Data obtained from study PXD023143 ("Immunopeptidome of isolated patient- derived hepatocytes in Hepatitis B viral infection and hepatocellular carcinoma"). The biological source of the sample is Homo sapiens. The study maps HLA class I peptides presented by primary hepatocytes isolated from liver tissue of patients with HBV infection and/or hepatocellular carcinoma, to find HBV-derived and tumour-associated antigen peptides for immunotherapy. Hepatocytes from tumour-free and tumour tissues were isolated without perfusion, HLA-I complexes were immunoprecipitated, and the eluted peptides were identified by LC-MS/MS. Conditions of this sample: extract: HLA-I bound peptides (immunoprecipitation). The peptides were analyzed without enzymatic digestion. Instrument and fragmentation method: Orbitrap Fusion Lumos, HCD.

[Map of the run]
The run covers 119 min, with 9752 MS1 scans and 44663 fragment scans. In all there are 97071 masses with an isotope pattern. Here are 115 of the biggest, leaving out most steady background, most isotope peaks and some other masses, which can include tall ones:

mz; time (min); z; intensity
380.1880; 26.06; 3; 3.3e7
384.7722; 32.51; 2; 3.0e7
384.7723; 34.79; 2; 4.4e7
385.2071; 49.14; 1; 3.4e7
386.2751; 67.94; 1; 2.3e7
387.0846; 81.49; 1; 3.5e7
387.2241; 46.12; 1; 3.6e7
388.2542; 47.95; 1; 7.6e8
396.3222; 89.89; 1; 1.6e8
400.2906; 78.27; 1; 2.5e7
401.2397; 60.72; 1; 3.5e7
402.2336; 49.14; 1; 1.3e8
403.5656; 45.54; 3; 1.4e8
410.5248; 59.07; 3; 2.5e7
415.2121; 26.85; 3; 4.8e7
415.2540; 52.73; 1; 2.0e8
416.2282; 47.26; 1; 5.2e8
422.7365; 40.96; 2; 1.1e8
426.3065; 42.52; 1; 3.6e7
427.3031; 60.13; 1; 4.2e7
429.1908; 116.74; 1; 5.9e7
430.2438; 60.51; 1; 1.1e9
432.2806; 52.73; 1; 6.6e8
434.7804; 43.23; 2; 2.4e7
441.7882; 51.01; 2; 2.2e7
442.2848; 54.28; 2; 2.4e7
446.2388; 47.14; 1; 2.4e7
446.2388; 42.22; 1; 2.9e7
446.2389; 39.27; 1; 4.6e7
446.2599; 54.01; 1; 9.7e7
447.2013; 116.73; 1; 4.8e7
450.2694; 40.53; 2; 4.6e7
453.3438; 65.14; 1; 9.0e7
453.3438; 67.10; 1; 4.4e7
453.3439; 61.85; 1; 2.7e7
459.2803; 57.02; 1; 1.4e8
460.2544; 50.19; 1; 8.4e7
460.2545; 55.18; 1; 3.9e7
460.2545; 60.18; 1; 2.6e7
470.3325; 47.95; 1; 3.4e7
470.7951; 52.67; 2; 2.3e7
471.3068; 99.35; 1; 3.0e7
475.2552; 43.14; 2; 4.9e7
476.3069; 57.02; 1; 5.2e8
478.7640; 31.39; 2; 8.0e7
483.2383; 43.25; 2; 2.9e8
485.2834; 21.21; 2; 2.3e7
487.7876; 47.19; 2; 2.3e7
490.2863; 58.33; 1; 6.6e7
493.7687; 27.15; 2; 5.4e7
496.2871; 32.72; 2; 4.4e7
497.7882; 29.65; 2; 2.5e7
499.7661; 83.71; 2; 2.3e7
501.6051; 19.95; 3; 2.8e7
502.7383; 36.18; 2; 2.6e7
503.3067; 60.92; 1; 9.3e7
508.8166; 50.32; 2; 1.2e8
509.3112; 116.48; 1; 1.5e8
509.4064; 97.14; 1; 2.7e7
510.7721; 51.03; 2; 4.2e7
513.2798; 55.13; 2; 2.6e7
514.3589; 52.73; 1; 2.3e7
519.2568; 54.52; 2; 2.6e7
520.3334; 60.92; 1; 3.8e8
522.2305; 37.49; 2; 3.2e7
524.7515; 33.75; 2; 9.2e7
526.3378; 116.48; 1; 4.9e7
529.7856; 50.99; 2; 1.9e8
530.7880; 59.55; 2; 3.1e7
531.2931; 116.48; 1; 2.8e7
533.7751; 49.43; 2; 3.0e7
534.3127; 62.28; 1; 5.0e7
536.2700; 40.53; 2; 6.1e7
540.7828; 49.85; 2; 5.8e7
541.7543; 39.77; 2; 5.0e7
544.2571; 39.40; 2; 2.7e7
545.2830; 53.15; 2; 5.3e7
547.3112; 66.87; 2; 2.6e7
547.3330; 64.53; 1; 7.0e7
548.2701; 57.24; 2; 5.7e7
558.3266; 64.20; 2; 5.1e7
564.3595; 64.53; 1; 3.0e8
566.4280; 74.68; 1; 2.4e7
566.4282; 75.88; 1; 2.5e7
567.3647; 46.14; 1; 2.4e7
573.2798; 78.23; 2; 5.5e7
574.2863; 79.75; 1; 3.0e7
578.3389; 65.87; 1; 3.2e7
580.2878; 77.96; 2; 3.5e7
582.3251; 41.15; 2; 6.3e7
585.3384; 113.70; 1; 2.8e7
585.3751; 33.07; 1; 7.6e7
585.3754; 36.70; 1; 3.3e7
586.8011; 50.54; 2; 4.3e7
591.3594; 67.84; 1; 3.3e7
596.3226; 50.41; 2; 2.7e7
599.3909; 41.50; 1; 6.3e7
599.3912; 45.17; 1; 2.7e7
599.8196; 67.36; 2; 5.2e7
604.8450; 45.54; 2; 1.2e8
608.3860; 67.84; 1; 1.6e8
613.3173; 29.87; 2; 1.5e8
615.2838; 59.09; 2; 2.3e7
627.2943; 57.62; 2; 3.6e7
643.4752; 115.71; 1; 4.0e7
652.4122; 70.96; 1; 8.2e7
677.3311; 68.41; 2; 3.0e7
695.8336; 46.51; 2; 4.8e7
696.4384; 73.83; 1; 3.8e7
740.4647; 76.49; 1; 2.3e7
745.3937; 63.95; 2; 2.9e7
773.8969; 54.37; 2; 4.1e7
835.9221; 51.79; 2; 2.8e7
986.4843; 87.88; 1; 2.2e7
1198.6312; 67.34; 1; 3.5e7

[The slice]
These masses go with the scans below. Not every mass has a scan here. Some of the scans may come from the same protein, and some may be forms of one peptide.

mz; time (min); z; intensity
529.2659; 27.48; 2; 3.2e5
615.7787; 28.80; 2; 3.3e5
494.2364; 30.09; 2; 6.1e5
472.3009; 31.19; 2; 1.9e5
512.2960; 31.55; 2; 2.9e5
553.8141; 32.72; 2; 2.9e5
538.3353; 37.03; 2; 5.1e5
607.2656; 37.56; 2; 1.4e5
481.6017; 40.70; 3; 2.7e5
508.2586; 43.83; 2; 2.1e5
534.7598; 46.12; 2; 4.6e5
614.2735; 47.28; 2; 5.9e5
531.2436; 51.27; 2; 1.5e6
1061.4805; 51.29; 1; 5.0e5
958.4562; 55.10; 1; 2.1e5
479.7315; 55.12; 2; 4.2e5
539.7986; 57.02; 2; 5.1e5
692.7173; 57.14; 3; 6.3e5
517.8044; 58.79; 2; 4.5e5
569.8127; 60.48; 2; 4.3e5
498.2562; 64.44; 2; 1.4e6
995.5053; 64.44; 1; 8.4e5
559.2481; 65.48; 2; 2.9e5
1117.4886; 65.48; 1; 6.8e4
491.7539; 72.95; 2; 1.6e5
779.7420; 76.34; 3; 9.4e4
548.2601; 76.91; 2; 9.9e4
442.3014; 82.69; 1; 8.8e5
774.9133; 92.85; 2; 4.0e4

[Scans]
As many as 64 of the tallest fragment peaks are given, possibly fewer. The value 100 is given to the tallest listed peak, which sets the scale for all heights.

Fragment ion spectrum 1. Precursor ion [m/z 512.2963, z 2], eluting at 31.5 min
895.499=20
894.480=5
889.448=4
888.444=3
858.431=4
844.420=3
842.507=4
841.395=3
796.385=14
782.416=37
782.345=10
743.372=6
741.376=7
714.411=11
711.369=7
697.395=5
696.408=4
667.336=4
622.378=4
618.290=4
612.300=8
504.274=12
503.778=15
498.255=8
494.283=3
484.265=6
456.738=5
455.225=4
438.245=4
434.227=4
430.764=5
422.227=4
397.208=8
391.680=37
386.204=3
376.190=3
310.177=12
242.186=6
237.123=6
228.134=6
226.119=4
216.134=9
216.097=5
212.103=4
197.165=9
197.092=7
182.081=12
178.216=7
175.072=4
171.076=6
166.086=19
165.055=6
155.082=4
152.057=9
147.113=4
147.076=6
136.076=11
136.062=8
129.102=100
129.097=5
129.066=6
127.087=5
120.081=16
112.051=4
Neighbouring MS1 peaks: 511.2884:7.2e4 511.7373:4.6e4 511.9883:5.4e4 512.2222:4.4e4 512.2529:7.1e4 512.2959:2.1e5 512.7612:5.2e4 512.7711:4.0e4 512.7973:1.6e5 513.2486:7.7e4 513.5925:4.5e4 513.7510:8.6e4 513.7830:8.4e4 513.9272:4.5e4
First choice: KIAVNTSKY
Posterior probability: 0.99
Source protein: Poly(A)-specific ribonuclease PARN (PARN, O95453)
Identified fragments:
ion	m/z
imm(Y)	136.076
y1	182.081
b2	242.186
y2	310.177
internal-AVNT	386.204
y3	397.208
y4	498.255
precursor-17^2	503.778
y5	612.300
b7-18	696.408
b7-17	697.395
y6	711.369
b7	714.411
b8	842.507
y8	895.499

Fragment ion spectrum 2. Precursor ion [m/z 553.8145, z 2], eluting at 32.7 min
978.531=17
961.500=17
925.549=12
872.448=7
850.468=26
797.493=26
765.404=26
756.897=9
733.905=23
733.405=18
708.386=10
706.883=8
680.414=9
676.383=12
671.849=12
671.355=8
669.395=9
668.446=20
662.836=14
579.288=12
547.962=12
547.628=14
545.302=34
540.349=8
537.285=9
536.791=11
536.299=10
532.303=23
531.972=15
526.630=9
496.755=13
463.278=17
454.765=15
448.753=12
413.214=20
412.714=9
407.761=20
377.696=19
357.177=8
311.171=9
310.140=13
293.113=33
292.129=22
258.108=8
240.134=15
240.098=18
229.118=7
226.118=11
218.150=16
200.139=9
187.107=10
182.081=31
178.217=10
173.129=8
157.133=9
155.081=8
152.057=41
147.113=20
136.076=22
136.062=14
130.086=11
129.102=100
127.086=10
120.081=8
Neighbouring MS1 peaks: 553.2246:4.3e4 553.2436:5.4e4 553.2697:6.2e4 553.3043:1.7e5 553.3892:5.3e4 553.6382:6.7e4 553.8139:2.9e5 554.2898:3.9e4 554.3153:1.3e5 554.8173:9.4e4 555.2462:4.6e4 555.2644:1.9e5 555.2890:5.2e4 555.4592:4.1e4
First choice: KQAKLVEQY
Posterior probability: 0.99
Source protein: DnaJ homolog subfamily C member 21 (DNAJC21, Q5F1R6)
Identified fragments:
ion	m/z
imm(Y)	136.076
y1	182.081
b2-17	240.134
y2-18	292.129
y2-17	293.113
y2	310.140
b3-17	311.171
internal-VEQ	357.177
b8-17^2	454.765
b8^2	463.278
precursor-17^2	545.302
b6	668.446
b7	797.493
y7	850.468
b8	925.549
y8-17	961.500
y8	978.531

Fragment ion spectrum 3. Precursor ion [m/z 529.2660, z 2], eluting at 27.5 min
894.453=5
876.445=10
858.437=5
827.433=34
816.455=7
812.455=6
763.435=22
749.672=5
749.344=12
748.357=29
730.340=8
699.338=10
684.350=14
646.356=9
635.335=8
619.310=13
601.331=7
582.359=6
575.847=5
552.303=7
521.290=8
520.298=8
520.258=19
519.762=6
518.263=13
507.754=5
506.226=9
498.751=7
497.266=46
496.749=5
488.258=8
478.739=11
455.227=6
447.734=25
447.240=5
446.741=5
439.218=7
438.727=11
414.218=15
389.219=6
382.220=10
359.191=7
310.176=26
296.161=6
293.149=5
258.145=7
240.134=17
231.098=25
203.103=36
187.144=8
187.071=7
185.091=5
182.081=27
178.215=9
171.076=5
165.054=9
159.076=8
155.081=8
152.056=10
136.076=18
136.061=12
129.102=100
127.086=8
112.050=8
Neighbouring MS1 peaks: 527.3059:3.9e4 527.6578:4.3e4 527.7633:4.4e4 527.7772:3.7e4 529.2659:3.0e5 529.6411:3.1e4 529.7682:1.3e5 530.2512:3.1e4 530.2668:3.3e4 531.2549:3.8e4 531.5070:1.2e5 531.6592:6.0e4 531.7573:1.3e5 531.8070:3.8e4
First choice: TEKM(ox)IEKY
Posterior probability: 0.99
Source protein: Spectrin beta chain, non-erythrocytic 1 (SPTBN1, Q01082) (or a close relative)
Identified fragments:
ion	m/z
imm(Y)	136.076
y1	182.081
a2	203.103
b2	231.098
internal-EK-18	240.134
internal-EK	258.145
y2-17	293.149
y2	310.176
b3	359.191
y6-64^2	382.220
internal-KM(ox)I	389.219
y6^2	414.218
b7^2	438.727
y3	439.218
y7-64^2	446.741
y7-64^2 M+1	447.240
y7^2	478.739
precursor-64^2	497.266
b4	506.226
internal-EKM(ox)I	518.263
precursor-18^2	520.258
y4	552.303
b5	619.310
y5-64	635.335
y5	699.338
b6-18	730.340
b6	748.357
y6-64	763.435
b7-64	812.455
y6	827.433
b7-18	858.437
b7	876.445

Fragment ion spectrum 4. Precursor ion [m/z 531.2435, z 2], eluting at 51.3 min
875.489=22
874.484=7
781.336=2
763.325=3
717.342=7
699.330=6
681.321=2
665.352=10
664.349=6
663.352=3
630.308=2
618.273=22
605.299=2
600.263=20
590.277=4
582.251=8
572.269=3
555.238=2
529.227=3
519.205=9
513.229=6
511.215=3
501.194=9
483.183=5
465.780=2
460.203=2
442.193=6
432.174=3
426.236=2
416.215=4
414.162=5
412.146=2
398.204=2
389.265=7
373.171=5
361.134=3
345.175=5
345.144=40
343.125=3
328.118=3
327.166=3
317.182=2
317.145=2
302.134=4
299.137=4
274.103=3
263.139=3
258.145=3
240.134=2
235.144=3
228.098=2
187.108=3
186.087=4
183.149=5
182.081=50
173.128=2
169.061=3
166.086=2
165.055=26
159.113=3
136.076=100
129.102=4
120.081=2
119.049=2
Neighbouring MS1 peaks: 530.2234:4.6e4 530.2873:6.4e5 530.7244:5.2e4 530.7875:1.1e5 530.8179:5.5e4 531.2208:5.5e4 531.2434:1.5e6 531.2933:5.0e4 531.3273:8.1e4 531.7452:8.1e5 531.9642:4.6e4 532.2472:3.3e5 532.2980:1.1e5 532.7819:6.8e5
First choice: VSDASSAVYY
Posterior probability: 0.99
Source protein: Transcription factor SOX-17 (SOX17, Q9H6I2)
Identified fragments:
ion	m/z
imm(Y)	136.076
a2	159.113
y1	182.081
b2	187.108
internal-VY-28	235.144
internal-SAV-18	240.134
internal-SAV	258.145
internal-VY	263.139
internal-SDA	274.103
b3	302.134
internal-ASSA	317.145
y2	345.144
a4	345.175
internal-SDAS	361.134
b4	373.171
b5-18	442.193
b5	460.203
b6-18	529.227
a7	590.277
b7-18	600.263
b7	618.273
b8-18	699.330
b8	717.342

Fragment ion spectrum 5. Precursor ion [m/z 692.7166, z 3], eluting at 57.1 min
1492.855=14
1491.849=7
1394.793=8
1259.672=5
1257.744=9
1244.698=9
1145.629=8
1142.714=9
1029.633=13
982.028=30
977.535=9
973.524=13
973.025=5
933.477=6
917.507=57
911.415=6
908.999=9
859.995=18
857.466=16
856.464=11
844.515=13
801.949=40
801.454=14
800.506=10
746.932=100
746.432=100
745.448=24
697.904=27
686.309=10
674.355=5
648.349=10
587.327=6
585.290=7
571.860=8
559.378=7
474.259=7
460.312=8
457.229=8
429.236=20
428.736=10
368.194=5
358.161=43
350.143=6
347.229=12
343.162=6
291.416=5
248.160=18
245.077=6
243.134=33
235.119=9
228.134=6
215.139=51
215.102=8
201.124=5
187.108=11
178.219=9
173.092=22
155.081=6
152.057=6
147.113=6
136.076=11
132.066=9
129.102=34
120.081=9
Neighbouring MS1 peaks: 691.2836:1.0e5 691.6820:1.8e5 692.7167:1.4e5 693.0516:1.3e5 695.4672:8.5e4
First choice: unidentified

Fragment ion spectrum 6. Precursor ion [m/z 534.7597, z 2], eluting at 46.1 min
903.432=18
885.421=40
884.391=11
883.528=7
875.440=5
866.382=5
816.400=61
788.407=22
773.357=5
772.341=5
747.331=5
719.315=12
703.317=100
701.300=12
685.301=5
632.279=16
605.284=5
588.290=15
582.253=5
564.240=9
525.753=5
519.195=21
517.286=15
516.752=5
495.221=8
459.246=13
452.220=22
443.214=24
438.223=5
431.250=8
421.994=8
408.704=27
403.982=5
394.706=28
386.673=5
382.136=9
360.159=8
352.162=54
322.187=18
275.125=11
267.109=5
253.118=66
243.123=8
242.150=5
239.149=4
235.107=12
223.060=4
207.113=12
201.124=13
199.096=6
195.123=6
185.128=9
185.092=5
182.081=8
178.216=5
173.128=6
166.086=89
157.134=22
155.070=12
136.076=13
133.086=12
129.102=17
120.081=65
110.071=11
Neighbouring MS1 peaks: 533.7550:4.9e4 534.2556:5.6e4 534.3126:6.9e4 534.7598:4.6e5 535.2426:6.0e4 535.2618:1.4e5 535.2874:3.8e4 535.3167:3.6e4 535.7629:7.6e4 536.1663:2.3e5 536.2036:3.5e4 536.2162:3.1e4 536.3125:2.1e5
First choice: AIHHEDLSF
Posterior probability: 0.99
Source protein: Tyrosine-protein kinase HCK (HCK, P08631)
Identified fragments:
ion	m/z
imm(H)	110.071
imm(F)	120.081
a2	157.134
y1	166.086
internal-LS-28	173.128
b2	185.128
internal-LS	201.124
y2-18	235.107
y2	253.118
internal-HE	267.109
internal-HH	275.125
b3	322.187
b6^2	352.162
internal-HED	382.136
b7^2	408.704
a4	431.250
b8-18^2	443.214
b8^2	452.220
b4	459.246
internal-HEDL	495.221
internal-HHED	519.195
precursor-18^2	525.753
b5	588.290
b6-18	685.301
b6	703.317
y6	747.331
a7	788.407
b7	816.400
y7-18	866.382
a8	875.440
y7	884.391
b8-18	885.421
b8	903.432

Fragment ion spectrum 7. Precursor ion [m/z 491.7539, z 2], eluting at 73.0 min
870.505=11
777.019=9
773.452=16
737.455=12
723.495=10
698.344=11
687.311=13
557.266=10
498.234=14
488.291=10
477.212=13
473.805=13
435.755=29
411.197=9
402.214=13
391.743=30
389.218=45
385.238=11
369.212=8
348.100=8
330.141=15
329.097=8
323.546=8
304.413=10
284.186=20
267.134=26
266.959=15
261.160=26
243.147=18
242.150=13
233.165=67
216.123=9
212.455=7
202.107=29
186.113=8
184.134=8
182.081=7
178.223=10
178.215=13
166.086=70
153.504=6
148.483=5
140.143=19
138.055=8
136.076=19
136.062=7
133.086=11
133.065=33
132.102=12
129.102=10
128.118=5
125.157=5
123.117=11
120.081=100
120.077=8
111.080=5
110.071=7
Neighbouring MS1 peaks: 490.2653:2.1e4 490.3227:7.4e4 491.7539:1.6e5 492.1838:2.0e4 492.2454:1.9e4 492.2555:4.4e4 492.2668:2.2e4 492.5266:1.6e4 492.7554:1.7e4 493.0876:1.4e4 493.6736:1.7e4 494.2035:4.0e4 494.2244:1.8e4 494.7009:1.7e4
First choice: FLQVGGNTF
Posterior probability: 0.85
Source protein: Tyrosine-protein kinase HCK (HCK, P08631)
Identified fragments:
ion	m/z
imm(F)	120.081
y1	166.086
a2	233.165
b2-18	243.147
b2	261.160
y2	267.134
internal-GGNT	330.141
b3	389.218
y5-18	477.212
b4	488.291

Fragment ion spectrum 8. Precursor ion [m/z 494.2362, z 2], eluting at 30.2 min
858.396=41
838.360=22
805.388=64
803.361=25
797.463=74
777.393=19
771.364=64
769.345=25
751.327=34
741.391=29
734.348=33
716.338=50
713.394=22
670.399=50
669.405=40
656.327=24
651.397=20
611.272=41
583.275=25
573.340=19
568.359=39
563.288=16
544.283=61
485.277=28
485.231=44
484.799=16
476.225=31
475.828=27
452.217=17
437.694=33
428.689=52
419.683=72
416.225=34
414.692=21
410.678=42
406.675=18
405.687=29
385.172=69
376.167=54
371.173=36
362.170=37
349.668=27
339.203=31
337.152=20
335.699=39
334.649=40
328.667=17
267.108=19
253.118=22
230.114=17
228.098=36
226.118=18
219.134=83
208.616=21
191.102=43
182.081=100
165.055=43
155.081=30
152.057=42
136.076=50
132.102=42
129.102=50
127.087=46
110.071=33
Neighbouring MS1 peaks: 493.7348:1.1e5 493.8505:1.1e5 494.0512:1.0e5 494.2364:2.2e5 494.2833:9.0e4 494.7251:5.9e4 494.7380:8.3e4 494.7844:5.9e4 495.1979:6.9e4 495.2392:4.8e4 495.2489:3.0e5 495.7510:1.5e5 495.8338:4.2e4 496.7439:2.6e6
First choice: (pyro)-QPQHHGTSL
Posterior probability: 0.70
Close rivals: GPVTDDPSSL (confidence 0.05)
Source protein: Sialic acid-binding Ig-like lectin 7 (SIGLEC7, Q9Y286), if the peptide is right
Identified fragments, assuming the first:
ion	m/z
imm(H)	110.071
y1	132.102
y2	219.134
b6^2	334.649
b3	337.152
b7-18^2	376.167
b7^2	385.172
b8-18^2	419.683
b8^2	428.689
precursor-18^2	485.231
a5	583.275
b5	611.272
b7-18	751.327
b7	769.345
b8-18	838.360

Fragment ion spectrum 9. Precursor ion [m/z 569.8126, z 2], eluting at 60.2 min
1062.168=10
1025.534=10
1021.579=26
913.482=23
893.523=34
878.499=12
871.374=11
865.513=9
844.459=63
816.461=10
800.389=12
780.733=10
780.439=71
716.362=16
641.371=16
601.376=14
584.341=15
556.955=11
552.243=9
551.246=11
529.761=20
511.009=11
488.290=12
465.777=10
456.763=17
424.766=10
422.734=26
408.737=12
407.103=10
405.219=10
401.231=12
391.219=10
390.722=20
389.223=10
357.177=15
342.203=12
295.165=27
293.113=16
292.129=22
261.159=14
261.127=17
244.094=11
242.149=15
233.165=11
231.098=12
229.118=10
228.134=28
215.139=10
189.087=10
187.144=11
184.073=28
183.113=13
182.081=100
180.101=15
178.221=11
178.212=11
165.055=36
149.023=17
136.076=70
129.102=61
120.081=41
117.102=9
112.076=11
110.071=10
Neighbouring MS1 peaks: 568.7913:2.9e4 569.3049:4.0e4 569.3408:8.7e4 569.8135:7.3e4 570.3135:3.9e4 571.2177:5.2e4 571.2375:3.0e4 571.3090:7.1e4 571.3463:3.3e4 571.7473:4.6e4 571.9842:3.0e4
First choice: LM(ox)KVLNELY
Posterior probability: 0.99
Source protein: SLIT-ROBO Rho GTPase-activating protein 2 (SRGAP2, O75044) (or a close relative)
Identified fragments:
ion	m/z
imm(Y)	136.076
y1	182.081
b2	261.127
y2	295.165
internal-LNE	357.177
b3	389.223
b7^2	422.734
b4	488.290
b5	601.376
a7	816.461
b7	844.459
y7	878.499
y8	1025.534

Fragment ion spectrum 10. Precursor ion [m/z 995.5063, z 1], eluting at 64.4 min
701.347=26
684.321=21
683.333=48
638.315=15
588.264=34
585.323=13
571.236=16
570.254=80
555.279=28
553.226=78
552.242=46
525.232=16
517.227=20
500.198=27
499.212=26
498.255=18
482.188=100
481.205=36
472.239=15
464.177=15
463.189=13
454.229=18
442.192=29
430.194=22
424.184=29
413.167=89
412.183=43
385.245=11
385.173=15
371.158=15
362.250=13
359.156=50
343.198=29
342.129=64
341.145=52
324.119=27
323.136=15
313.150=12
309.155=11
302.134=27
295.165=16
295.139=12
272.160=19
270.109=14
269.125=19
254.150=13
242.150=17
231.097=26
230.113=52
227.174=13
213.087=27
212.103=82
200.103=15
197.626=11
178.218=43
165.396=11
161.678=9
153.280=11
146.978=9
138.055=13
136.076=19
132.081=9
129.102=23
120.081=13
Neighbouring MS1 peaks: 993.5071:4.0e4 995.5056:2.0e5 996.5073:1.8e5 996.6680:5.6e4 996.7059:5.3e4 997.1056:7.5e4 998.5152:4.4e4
First choice: QTEASALLY
Posterior probability: 0.99
Source protein: Dedicator of cytokinesis protein 10 (DOCK10, Q96BY6)
Identified fragments:
ion	m/z
imm(Y)	136.076
b2	230.113
internal-SAL-18	254.150
internal-SAL	272.160
y2	295.165
internal-TEA	302.134
internal-ASAL	343.198
b3	359.156
internal-SALL	385.245
b4-18	412.183
b4-17	413.167
b4	430.194
b5-18	499.212
b5-17	500.198
b5	517.227
b6-18	570.254
b6-17	571.236
b6	588.264
b7-18	683.333
b7-17	684.321
b7	701.347

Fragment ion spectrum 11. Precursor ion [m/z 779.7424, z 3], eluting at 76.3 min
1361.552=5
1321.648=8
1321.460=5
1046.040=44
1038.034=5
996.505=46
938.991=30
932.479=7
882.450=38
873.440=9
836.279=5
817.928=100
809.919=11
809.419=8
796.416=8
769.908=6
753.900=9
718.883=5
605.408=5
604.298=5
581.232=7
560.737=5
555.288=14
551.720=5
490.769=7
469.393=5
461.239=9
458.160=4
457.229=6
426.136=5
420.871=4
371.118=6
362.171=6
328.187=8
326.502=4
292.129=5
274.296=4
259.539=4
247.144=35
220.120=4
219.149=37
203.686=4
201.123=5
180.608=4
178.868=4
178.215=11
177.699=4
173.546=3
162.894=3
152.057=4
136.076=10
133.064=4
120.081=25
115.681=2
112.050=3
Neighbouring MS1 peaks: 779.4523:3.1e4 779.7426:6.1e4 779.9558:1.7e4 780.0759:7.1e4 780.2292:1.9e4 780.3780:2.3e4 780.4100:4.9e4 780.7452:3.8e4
First choice: VFVDLEPTVIDEVRTGTYRQ
Posterior probability: 0.90
Source protein: Tubulin alpha-1A chain (TUBA1A, Q71U36) (or a close relative)
Identified fragments:
ion	m/z
imm(F)	120.081
imm(Y)	136.076
internal-TV	201.123
a2	219.149
b2	247.144
internal-VDL	328.187
internal-FVD	362.171
internal-VDLE	457.229
b4	461.239
y8^2	490.769
y9^2	555.288
y12^2	718.883
y14-17^2	809.419
y14-17^2 M+1	809.919
y14^2	817.928
y15-18^2	873.440
y15^2	882.450
y16^2	938.991
y17^2	996.505
y18^2	1046.040

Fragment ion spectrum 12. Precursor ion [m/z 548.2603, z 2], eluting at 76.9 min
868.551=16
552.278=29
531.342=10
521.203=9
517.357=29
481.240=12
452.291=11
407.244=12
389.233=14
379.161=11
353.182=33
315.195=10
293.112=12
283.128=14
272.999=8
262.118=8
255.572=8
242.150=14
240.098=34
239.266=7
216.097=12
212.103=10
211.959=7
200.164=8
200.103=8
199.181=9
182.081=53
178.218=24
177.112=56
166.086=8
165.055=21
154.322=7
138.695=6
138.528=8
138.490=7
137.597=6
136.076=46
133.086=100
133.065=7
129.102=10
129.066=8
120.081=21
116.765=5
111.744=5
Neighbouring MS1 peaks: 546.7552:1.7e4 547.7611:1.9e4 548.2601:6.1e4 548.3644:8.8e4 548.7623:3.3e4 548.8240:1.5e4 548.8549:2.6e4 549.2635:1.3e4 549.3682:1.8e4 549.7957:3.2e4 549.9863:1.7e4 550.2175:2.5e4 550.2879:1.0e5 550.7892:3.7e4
First choice: (pyro)-QQLQAFNTY
Posterior probability: 0.99
Source protein: Spectrin beta chain, non-erythrocytic 1 (SPTBN1, Q01082)
Identified fragments:
ion	m/z
imm(F)	120.081
imm(Y)	136.076
y1	182.081
a2	212.103
b2	240.098
y2	283.128
b3	353.182
y3-18	379.161
b4	481.240
b5	552.278

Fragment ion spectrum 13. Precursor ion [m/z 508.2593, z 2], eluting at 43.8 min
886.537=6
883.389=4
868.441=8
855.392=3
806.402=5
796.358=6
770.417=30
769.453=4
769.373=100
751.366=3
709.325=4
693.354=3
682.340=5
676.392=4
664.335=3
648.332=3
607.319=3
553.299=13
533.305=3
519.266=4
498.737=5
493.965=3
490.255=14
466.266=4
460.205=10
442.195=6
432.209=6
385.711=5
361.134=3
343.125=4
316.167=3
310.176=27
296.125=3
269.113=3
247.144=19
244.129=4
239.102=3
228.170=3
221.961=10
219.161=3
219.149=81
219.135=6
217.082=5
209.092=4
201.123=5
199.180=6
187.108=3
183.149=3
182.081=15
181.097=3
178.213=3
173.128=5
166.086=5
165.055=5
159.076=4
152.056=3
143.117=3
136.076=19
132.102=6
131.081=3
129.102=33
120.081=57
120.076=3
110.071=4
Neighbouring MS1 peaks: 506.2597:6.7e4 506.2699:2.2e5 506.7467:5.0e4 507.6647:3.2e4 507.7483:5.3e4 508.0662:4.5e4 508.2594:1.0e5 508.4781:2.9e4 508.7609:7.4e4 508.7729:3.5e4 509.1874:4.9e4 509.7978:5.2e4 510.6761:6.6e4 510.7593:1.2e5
First choice: FVSESGVKY
Posterior probability: 0.99
Source protein: Zinc finger protein 512 (ZNF512, Q96ME7)
Identified fragments:
ion	m/z
imm(F)	120.081
imm(Y)	136.076
y1	182.081
internal-VS	187.108
internal-SE	217.082
a2	219.149
internal-VK	228.170
internal-SGV	244.129
b2	247.144
y2	310.176
b3-18	316.167
internal-SESG	361.134
y4	466.266
y5	553.299
y6-18	664.335
y6	682.340
y7-18	751.366
y7	769.373
y8	868.441

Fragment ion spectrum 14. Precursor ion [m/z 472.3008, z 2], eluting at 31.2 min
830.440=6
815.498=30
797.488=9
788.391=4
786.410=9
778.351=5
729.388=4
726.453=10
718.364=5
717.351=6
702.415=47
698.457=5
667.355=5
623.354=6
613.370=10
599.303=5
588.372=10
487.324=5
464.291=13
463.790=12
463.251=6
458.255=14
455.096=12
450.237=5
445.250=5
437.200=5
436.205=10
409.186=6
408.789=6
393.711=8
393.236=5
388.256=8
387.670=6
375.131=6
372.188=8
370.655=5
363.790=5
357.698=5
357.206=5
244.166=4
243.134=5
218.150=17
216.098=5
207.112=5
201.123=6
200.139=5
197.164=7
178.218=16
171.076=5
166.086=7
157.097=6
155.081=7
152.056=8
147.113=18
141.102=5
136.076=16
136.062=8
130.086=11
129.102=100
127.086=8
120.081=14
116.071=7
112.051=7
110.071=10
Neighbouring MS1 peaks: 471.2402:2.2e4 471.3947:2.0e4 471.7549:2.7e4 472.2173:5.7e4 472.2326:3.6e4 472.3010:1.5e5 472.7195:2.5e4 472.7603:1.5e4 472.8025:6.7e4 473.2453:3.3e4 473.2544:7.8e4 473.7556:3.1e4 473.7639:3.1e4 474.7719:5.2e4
First choice: KLNTVGIAK
Posterior probability: 0.99
Source protein: Solute carrier organic anion transporter family member 1B1 (SLCO1B1, Q9Y6L6)
Identified fragments:
ion	m/z
y1-18	129.102
y1-17	130.086
y1	147.113
y2-18	200.139
y2-17	201.123
y2	218.150
y5^2	244.166
internal-NTVG	372.188
y4	388.256
precursor-17^2	463.790
precursor-17^2 M+1	464.291
y5	487.324
y6	588.372
b6	613.370
a7	698.457
y7	702.415
b7	726.453
b8	797.488
y8	815.498

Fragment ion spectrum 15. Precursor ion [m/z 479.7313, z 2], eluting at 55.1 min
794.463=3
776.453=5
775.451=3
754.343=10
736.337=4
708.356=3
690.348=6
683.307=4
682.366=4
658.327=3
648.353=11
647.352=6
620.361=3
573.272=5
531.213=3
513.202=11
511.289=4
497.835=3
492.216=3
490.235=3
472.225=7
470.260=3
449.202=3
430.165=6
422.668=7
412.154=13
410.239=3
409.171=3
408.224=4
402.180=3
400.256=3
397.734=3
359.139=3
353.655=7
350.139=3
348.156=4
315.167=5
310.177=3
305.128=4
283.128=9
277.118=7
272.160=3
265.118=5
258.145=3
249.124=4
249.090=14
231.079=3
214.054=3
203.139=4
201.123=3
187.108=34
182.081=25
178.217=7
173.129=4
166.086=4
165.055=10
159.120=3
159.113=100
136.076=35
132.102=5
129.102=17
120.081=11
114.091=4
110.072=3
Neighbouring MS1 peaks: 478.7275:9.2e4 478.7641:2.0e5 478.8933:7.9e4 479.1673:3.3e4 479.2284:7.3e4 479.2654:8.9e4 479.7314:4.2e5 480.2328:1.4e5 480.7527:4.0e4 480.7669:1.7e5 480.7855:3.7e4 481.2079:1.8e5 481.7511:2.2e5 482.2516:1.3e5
First choice: SVAGLTM(ox)TY
Posterior probability: 0.99
Source protein: Solute carrier organic anion transporter family member 1B1 (SLCO1B1, Q9Y6L6)
Identified fragments:
ion	m/z
imm(Y)	136.076
a2	159.113
y1	182.081
b2	187.108
internal-TM(ox)-18	231.079
internal-TM(ox)	249.090
b3	258.145
y2-18	265.118
internal-GLT	272.160
y2	283.128
b4	315.167
internal-TM(ox)T	350.139
b5-18	410.239
y3-18	412.154
y3	430.165
b6-18	511.289
y4-18	513.202
y4	531.213
b7-18	658.327
y6-18	683.307
y7-64	708.356
y7-18	754.343

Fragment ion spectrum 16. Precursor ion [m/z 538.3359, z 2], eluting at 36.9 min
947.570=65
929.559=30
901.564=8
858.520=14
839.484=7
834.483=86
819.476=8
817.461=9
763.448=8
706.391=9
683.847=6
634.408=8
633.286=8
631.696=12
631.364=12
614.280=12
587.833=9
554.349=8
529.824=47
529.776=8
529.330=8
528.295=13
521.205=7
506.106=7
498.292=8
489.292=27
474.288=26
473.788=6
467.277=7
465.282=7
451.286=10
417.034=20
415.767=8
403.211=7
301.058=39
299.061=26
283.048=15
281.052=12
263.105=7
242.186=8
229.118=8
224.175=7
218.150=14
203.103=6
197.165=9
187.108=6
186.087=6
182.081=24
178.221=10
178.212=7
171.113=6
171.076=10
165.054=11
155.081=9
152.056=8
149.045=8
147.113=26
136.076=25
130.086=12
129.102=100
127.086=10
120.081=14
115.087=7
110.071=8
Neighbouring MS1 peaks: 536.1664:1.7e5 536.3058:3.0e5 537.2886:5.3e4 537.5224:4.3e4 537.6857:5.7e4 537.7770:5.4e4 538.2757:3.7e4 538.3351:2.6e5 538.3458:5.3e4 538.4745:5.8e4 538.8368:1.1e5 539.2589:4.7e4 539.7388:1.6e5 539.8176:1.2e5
First choice: KLAERFLAK
Posterior probability: 0.99
Source protein: SLIT-ROBO Rho GTPase-activating protein 2 (SRGAP2, O75044) (or a close relative)
Identified fragments:
ion	m/z
imm(F)	120.081
y1-18	129.102
y1-17	130.086
y1	147.113
y2	218.150
b2-18	224.175
b2	242.186
b8^2	465.282
y8^2	474.288
precursor-18^2	529.330
precursor-17^2	529.824
y5	634.408
y6	763.448
y7-17	817.461
y7	834.483
b7	858.520
a8	901.564
b8	929.559
y8	947.570

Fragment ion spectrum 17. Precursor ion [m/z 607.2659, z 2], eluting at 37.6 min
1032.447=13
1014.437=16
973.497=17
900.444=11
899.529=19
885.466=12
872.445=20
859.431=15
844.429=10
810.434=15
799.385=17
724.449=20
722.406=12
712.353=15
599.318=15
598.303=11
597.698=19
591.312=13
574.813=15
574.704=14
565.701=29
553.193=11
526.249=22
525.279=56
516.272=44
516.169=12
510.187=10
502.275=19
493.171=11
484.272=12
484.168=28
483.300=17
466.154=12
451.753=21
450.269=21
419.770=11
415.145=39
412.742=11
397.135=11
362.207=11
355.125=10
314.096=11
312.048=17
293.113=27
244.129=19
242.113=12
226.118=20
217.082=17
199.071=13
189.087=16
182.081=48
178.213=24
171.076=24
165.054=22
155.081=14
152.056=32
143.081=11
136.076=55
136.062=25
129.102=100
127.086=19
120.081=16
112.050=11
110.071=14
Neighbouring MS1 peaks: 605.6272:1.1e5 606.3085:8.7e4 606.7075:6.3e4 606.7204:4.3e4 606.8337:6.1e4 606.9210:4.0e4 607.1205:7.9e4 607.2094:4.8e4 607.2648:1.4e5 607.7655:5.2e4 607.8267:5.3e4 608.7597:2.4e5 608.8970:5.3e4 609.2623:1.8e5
First choice: (pyro)-QSDTSSVKSEY
Posterior probability: 0.99
Source protein: NHS-like protein 1 (NHSL1, Q5SYE7)
Identified fragments:
ion	m/z
imm(Y)	136.076
a2	171.076
y1	182.081
b2	199.071
y2-18	293.113
b3	314.096
b4-18	397.135
b4	415.145
b5-18	484.168
y4	526.249
y6	712.353
y7	799.385
b10-18	1014.437
b10	1032.447

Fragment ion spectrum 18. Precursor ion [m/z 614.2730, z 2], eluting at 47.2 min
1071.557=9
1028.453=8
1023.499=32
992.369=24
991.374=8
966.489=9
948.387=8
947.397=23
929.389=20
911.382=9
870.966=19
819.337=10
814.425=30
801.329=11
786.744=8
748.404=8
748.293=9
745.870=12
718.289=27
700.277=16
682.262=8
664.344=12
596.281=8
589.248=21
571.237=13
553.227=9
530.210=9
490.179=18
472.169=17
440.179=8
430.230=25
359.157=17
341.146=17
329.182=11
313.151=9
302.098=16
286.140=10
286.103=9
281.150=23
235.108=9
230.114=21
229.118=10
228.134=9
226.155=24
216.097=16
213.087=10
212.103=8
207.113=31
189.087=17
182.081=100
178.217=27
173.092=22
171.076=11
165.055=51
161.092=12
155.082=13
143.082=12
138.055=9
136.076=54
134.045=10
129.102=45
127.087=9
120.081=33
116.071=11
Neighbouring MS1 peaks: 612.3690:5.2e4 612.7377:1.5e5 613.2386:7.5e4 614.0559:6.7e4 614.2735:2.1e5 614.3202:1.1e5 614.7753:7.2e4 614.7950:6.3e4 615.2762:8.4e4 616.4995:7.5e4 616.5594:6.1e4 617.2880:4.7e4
First choice: STDGEVETQVY
Posterior probability: 0.99
Source protein: Nucleoprotein TPR (TPR, P12270)
Identified fragments:
ion	m/z
imm(Y)	136.076
a2	161.092
b2-18	171.076
y1	182.081
b2	189.087
y2	281.150
b3-18	286.103
internal-GEV	286.140
internal-DGE	302.098
internal-TQV	329.182
internal-ETQ-18	341.146
internal-ETQ	359.157
b5-18	472.169
b5	490.179
b6-18	571.237
b6	589.248
b7-18	700.277
b7	718.289
b8-18	801.329
b8	819.337
b9-18	929.389
b9	947.397
b10-18	1028.453

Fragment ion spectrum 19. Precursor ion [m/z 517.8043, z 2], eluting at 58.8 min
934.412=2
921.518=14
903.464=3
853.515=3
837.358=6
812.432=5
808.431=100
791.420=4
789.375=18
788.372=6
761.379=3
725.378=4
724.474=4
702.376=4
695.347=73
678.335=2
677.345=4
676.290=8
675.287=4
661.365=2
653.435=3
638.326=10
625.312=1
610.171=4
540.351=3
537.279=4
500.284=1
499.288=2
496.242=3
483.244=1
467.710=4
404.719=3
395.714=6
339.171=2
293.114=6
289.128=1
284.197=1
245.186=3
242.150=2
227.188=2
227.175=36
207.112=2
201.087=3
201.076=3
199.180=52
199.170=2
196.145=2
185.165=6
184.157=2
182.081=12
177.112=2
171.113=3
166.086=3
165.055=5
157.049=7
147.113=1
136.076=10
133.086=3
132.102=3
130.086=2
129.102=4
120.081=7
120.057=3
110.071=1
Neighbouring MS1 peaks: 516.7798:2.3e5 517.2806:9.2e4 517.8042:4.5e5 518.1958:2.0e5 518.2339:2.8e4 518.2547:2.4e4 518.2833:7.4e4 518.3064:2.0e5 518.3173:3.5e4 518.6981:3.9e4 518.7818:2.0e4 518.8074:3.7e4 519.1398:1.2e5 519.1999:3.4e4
First choice: ILIGTTRNF
Posterior probability: 0.98
Source protein: Echinoderm microtubule-associated protein-like 1 (EML1, O00423)
Identified fragments:
ion	m/z
imm(F)	120.081
y1	166.086
internal-IG	171.113
a2	199.180
b2	227.175
internal-LIG	284.197
y6-18^2	339.171
y7-18^2	395.714
y7^2	404.719
y4	537.279
y5	638.326
y6	695.347
y7	808.431
y8	921.518

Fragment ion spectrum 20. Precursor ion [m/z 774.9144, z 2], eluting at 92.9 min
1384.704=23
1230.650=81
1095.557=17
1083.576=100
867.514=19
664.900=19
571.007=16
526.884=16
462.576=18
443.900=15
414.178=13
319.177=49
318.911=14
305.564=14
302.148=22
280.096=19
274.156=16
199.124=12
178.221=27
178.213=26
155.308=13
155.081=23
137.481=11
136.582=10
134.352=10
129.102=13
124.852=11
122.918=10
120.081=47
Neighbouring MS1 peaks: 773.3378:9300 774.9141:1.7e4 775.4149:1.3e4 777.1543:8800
First choice: no reliable match

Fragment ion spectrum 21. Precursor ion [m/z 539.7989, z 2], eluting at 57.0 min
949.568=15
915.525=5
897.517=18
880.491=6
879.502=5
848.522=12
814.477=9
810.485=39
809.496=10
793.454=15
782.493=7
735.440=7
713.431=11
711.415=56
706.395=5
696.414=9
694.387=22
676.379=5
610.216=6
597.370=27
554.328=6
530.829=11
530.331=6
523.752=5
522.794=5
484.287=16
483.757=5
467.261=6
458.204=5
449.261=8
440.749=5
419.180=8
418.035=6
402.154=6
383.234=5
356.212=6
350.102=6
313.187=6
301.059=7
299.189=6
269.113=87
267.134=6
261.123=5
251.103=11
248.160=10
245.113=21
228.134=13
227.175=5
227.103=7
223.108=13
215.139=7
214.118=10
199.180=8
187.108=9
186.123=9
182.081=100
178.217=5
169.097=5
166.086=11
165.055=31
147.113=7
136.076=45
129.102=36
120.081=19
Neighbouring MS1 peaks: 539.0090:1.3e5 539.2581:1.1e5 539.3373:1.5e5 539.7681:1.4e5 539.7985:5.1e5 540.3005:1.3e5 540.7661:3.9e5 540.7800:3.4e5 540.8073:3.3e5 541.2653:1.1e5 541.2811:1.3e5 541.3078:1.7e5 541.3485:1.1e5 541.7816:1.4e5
First choice: KQNLLNVSY
Posterior probability: 0.99
Source protein: Kinesin-like protein KIF19 (KIF19, Q2TAC6)
Identified fragments:
ion	m/z
imm(Y)	136.076
internal-VS-18	169.097
y1	182.081
internal-NV-28	186.123
internal-VS	187.108
internal-LL-28	199.180
internal-NV	214.118
internal-LL	227.175
internal-NL	228.134
y2-18	251.103
y2	269.113
b5^2	299.189
b6^2	356.212
b8-17^2	440.749
b8^2	449.261
b4-17	467.261
b4	484.287
b5	597.370
b6-17	694.387
b6	711.415
a7	782.493
b7-17	793.454
b7	810.485
b8-18	879.502
b8-17	880.491
b8	897.517

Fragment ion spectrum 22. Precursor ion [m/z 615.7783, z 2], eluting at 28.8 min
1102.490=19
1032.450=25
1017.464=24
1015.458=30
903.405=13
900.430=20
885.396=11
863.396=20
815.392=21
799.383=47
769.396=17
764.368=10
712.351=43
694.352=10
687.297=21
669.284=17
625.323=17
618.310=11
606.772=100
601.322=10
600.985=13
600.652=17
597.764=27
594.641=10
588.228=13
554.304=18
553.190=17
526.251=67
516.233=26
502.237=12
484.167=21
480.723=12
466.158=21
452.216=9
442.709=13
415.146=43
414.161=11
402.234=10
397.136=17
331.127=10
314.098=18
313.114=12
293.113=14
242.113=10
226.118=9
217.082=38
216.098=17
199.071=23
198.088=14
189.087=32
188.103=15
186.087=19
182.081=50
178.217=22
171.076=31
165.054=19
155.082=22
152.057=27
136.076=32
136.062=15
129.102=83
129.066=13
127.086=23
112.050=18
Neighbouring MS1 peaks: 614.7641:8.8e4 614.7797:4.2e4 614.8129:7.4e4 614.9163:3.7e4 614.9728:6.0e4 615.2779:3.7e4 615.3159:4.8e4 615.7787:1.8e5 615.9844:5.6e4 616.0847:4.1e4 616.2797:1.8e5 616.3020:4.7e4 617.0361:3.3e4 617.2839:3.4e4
Against scan 17, the neutral mass is about 17.02 Da heavier. The peaks in common include that scan's y1, y4, y6 and y7. Moved by the same mass: scan 17's b2 to 216.098, b3 to 331.127.
First choice: QSDTSSVKSEY
Posterior probability: 0.99
Source protein: NHS-like protein 1 (NHSL1, Q5SYE7)
Identified fragments:
ion	m/z
imm(Y)	136.076
internal-TS-18	171.076
y1	182.081
a2	188.103
internal-TS	189.087
b2-18	198.088
b2-17	199.071
b2	216.098
internal-DT	217.082
y2-18	293.113
b3-18	313.114
b3-17	314.098
b3	331.127
internal-SSVK	402.234
b4-18	414.161
b4-17	415.146
b10-18^2	516.233
y4	526.251
b6-18	588.228
precursor-18^2	606.772
y5	625.323
b7-18	687.297
y6	712.351
y7	799.383
b8-18	815.392
y8	900.430
b9-17	903.405
y9	1015.458
b10-17	1032.450
y10	1102.490

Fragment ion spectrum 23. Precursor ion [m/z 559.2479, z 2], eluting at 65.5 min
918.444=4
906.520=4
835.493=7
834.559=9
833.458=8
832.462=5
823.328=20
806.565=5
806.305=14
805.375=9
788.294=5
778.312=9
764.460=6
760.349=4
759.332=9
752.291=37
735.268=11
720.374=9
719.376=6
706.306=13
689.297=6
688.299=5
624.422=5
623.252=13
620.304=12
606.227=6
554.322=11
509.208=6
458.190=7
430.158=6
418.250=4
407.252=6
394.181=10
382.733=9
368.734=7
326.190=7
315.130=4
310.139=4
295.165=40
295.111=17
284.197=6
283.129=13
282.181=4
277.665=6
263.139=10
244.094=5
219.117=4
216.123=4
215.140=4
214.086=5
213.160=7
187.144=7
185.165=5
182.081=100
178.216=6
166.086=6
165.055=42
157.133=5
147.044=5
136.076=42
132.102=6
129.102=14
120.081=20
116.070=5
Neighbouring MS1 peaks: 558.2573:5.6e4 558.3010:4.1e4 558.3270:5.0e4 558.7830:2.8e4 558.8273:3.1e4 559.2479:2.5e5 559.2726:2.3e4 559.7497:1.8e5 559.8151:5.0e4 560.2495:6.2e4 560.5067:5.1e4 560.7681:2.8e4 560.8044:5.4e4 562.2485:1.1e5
First choice: FM(ox)VDNEAIY
Posterior probability: 0.99
Source protein: Tubulin alpha-1A chain (TUBA1A, Q71U36) (or a close relative)
Identified fragments:
ion	m/z
imm(F)	120.081
imm(Y)	136.076
y1	182.081
internal-NE	244.094
b2	295.111
y2	295.165
internal-NEA	315.130
b3	394.181
internal-DNEA	430.158
internal-VDNE	458.190
b4	509.208
b5-17	606.227
b5	623.252
b6-64	688.299
y6-18	706.306
b6-17	735.268
b6	752.291
b7-64	759.332
y7-18	805.375
b7-17	806.305
b7	823.328

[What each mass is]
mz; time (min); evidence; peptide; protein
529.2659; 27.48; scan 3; TEKM(ox)IEKY; SPTBN1 (or a close relative)
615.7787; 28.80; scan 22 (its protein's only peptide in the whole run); QSDTSSVKSEY; NHSL1 (rests on one peptide)
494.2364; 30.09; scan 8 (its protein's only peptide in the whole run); (pyro)-QPQHHGTSL (uncertain); SIGLEC7, if the peptide is right (rests on one peptide)
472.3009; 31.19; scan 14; KLNTVGIAK; SLCO1B1
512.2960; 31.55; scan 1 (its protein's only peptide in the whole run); KIAVNTSKY; PARN (rests on one peptide)
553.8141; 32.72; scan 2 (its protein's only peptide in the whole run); KQAKLVEQY; DNAJC21 (rests on one peptide)
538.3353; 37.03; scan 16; KLAERFLAK; SRGAP2 (or a close relative)
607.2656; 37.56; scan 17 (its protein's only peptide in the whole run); (pyro)-QSDTSSVKSEY; NHSL1 (rests on one peptide)
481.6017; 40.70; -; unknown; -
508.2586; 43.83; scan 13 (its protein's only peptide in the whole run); FVSESGVKY; ZNF512 (rests on one peptide)
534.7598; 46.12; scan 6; AIHHEDLSF; HCK
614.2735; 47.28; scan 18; STDGEVETQVY; TPR
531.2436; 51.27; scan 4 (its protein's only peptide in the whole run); VSDASSAVYY; SOX17 (rests on one peptide)
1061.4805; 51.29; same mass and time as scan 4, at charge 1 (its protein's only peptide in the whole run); VSDASSAVYY; SOX17 (rests on one peptide)
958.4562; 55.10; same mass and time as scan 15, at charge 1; SVAGLTM(ox)TY; SLCO1B1
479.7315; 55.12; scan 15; SVAGLTM(ox)TY; SLCO1B1
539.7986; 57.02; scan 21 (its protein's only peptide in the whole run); KQNLLNVSY; KIF19 (rests on one peptide)
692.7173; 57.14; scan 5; unknown; -
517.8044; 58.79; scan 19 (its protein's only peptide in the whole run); ILIGTTRNF; EML1 (rests on one peptide)
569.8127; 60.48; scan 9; LM(ox)KVLNELY; SRGAP2 (or a close relative)
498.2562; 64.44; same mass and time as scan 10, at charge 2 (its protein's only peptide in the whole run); QTEASALLY; DOCK10 (rests on one peptide)
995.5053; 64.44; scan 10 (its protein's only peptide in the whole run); QTEASALLY; DOCK10 (rests on one peptide)
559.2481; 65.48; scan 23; FM(ox)VDNEAIY; TUBA1A (or a close relative)
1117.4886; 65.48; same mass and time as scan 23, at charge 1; FM(ox)VDNEAIY; TUBA1A (or a close relative)
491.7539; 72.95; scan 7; FLQVGGNTF; HCK
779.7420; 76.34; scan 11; VFVDLEPTVIDEVRTGTYRQ; TUBA1A (or a close relative)
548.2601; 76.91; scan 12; (pyro)-QQLQAFNTY; SPTBN1
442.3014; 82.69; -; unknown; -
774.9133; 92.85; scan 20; unknown; -

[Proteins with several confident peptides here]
- Scans 3 and 12: 2 peptides of Spectrin beta chain, non-erythrocytic 1 (SPTBN1, Q01082). These scans cover residues 300-307 and 339-347 of its 2364 residues. 1 of the peptides could also come from a close relative.
- Scans 6 and 7: 2 peptides of Tyrosine-protein kinase HCK (HCK, P08631). These scans cover residues 29-37 and 91-99 of its 526 residues.
- Scans 9 and 16: 2 peptides of SLIT-ROBO Rho GTPase-activating protein 2 (SRGAP2, O75044). These scans cover residues 69-77 and 153-161 of its 1071 residues. Each could also come from a close relative.
- Scans 11 and 23: 2 peptides of Tubulin alpha-1A chain (TUBA1A, Q71U36). These scans cover residues 66-85 and 202-210 of its 451 residues. Each could also come from a close relative.
- Scans 14 and 15: 2 peptides of Solute carrier organic anion transporter family member 1B1 (SLCO1B1, Q9Y6L6). These scans cover residues 401-409 and 434-442 of its 691 residues.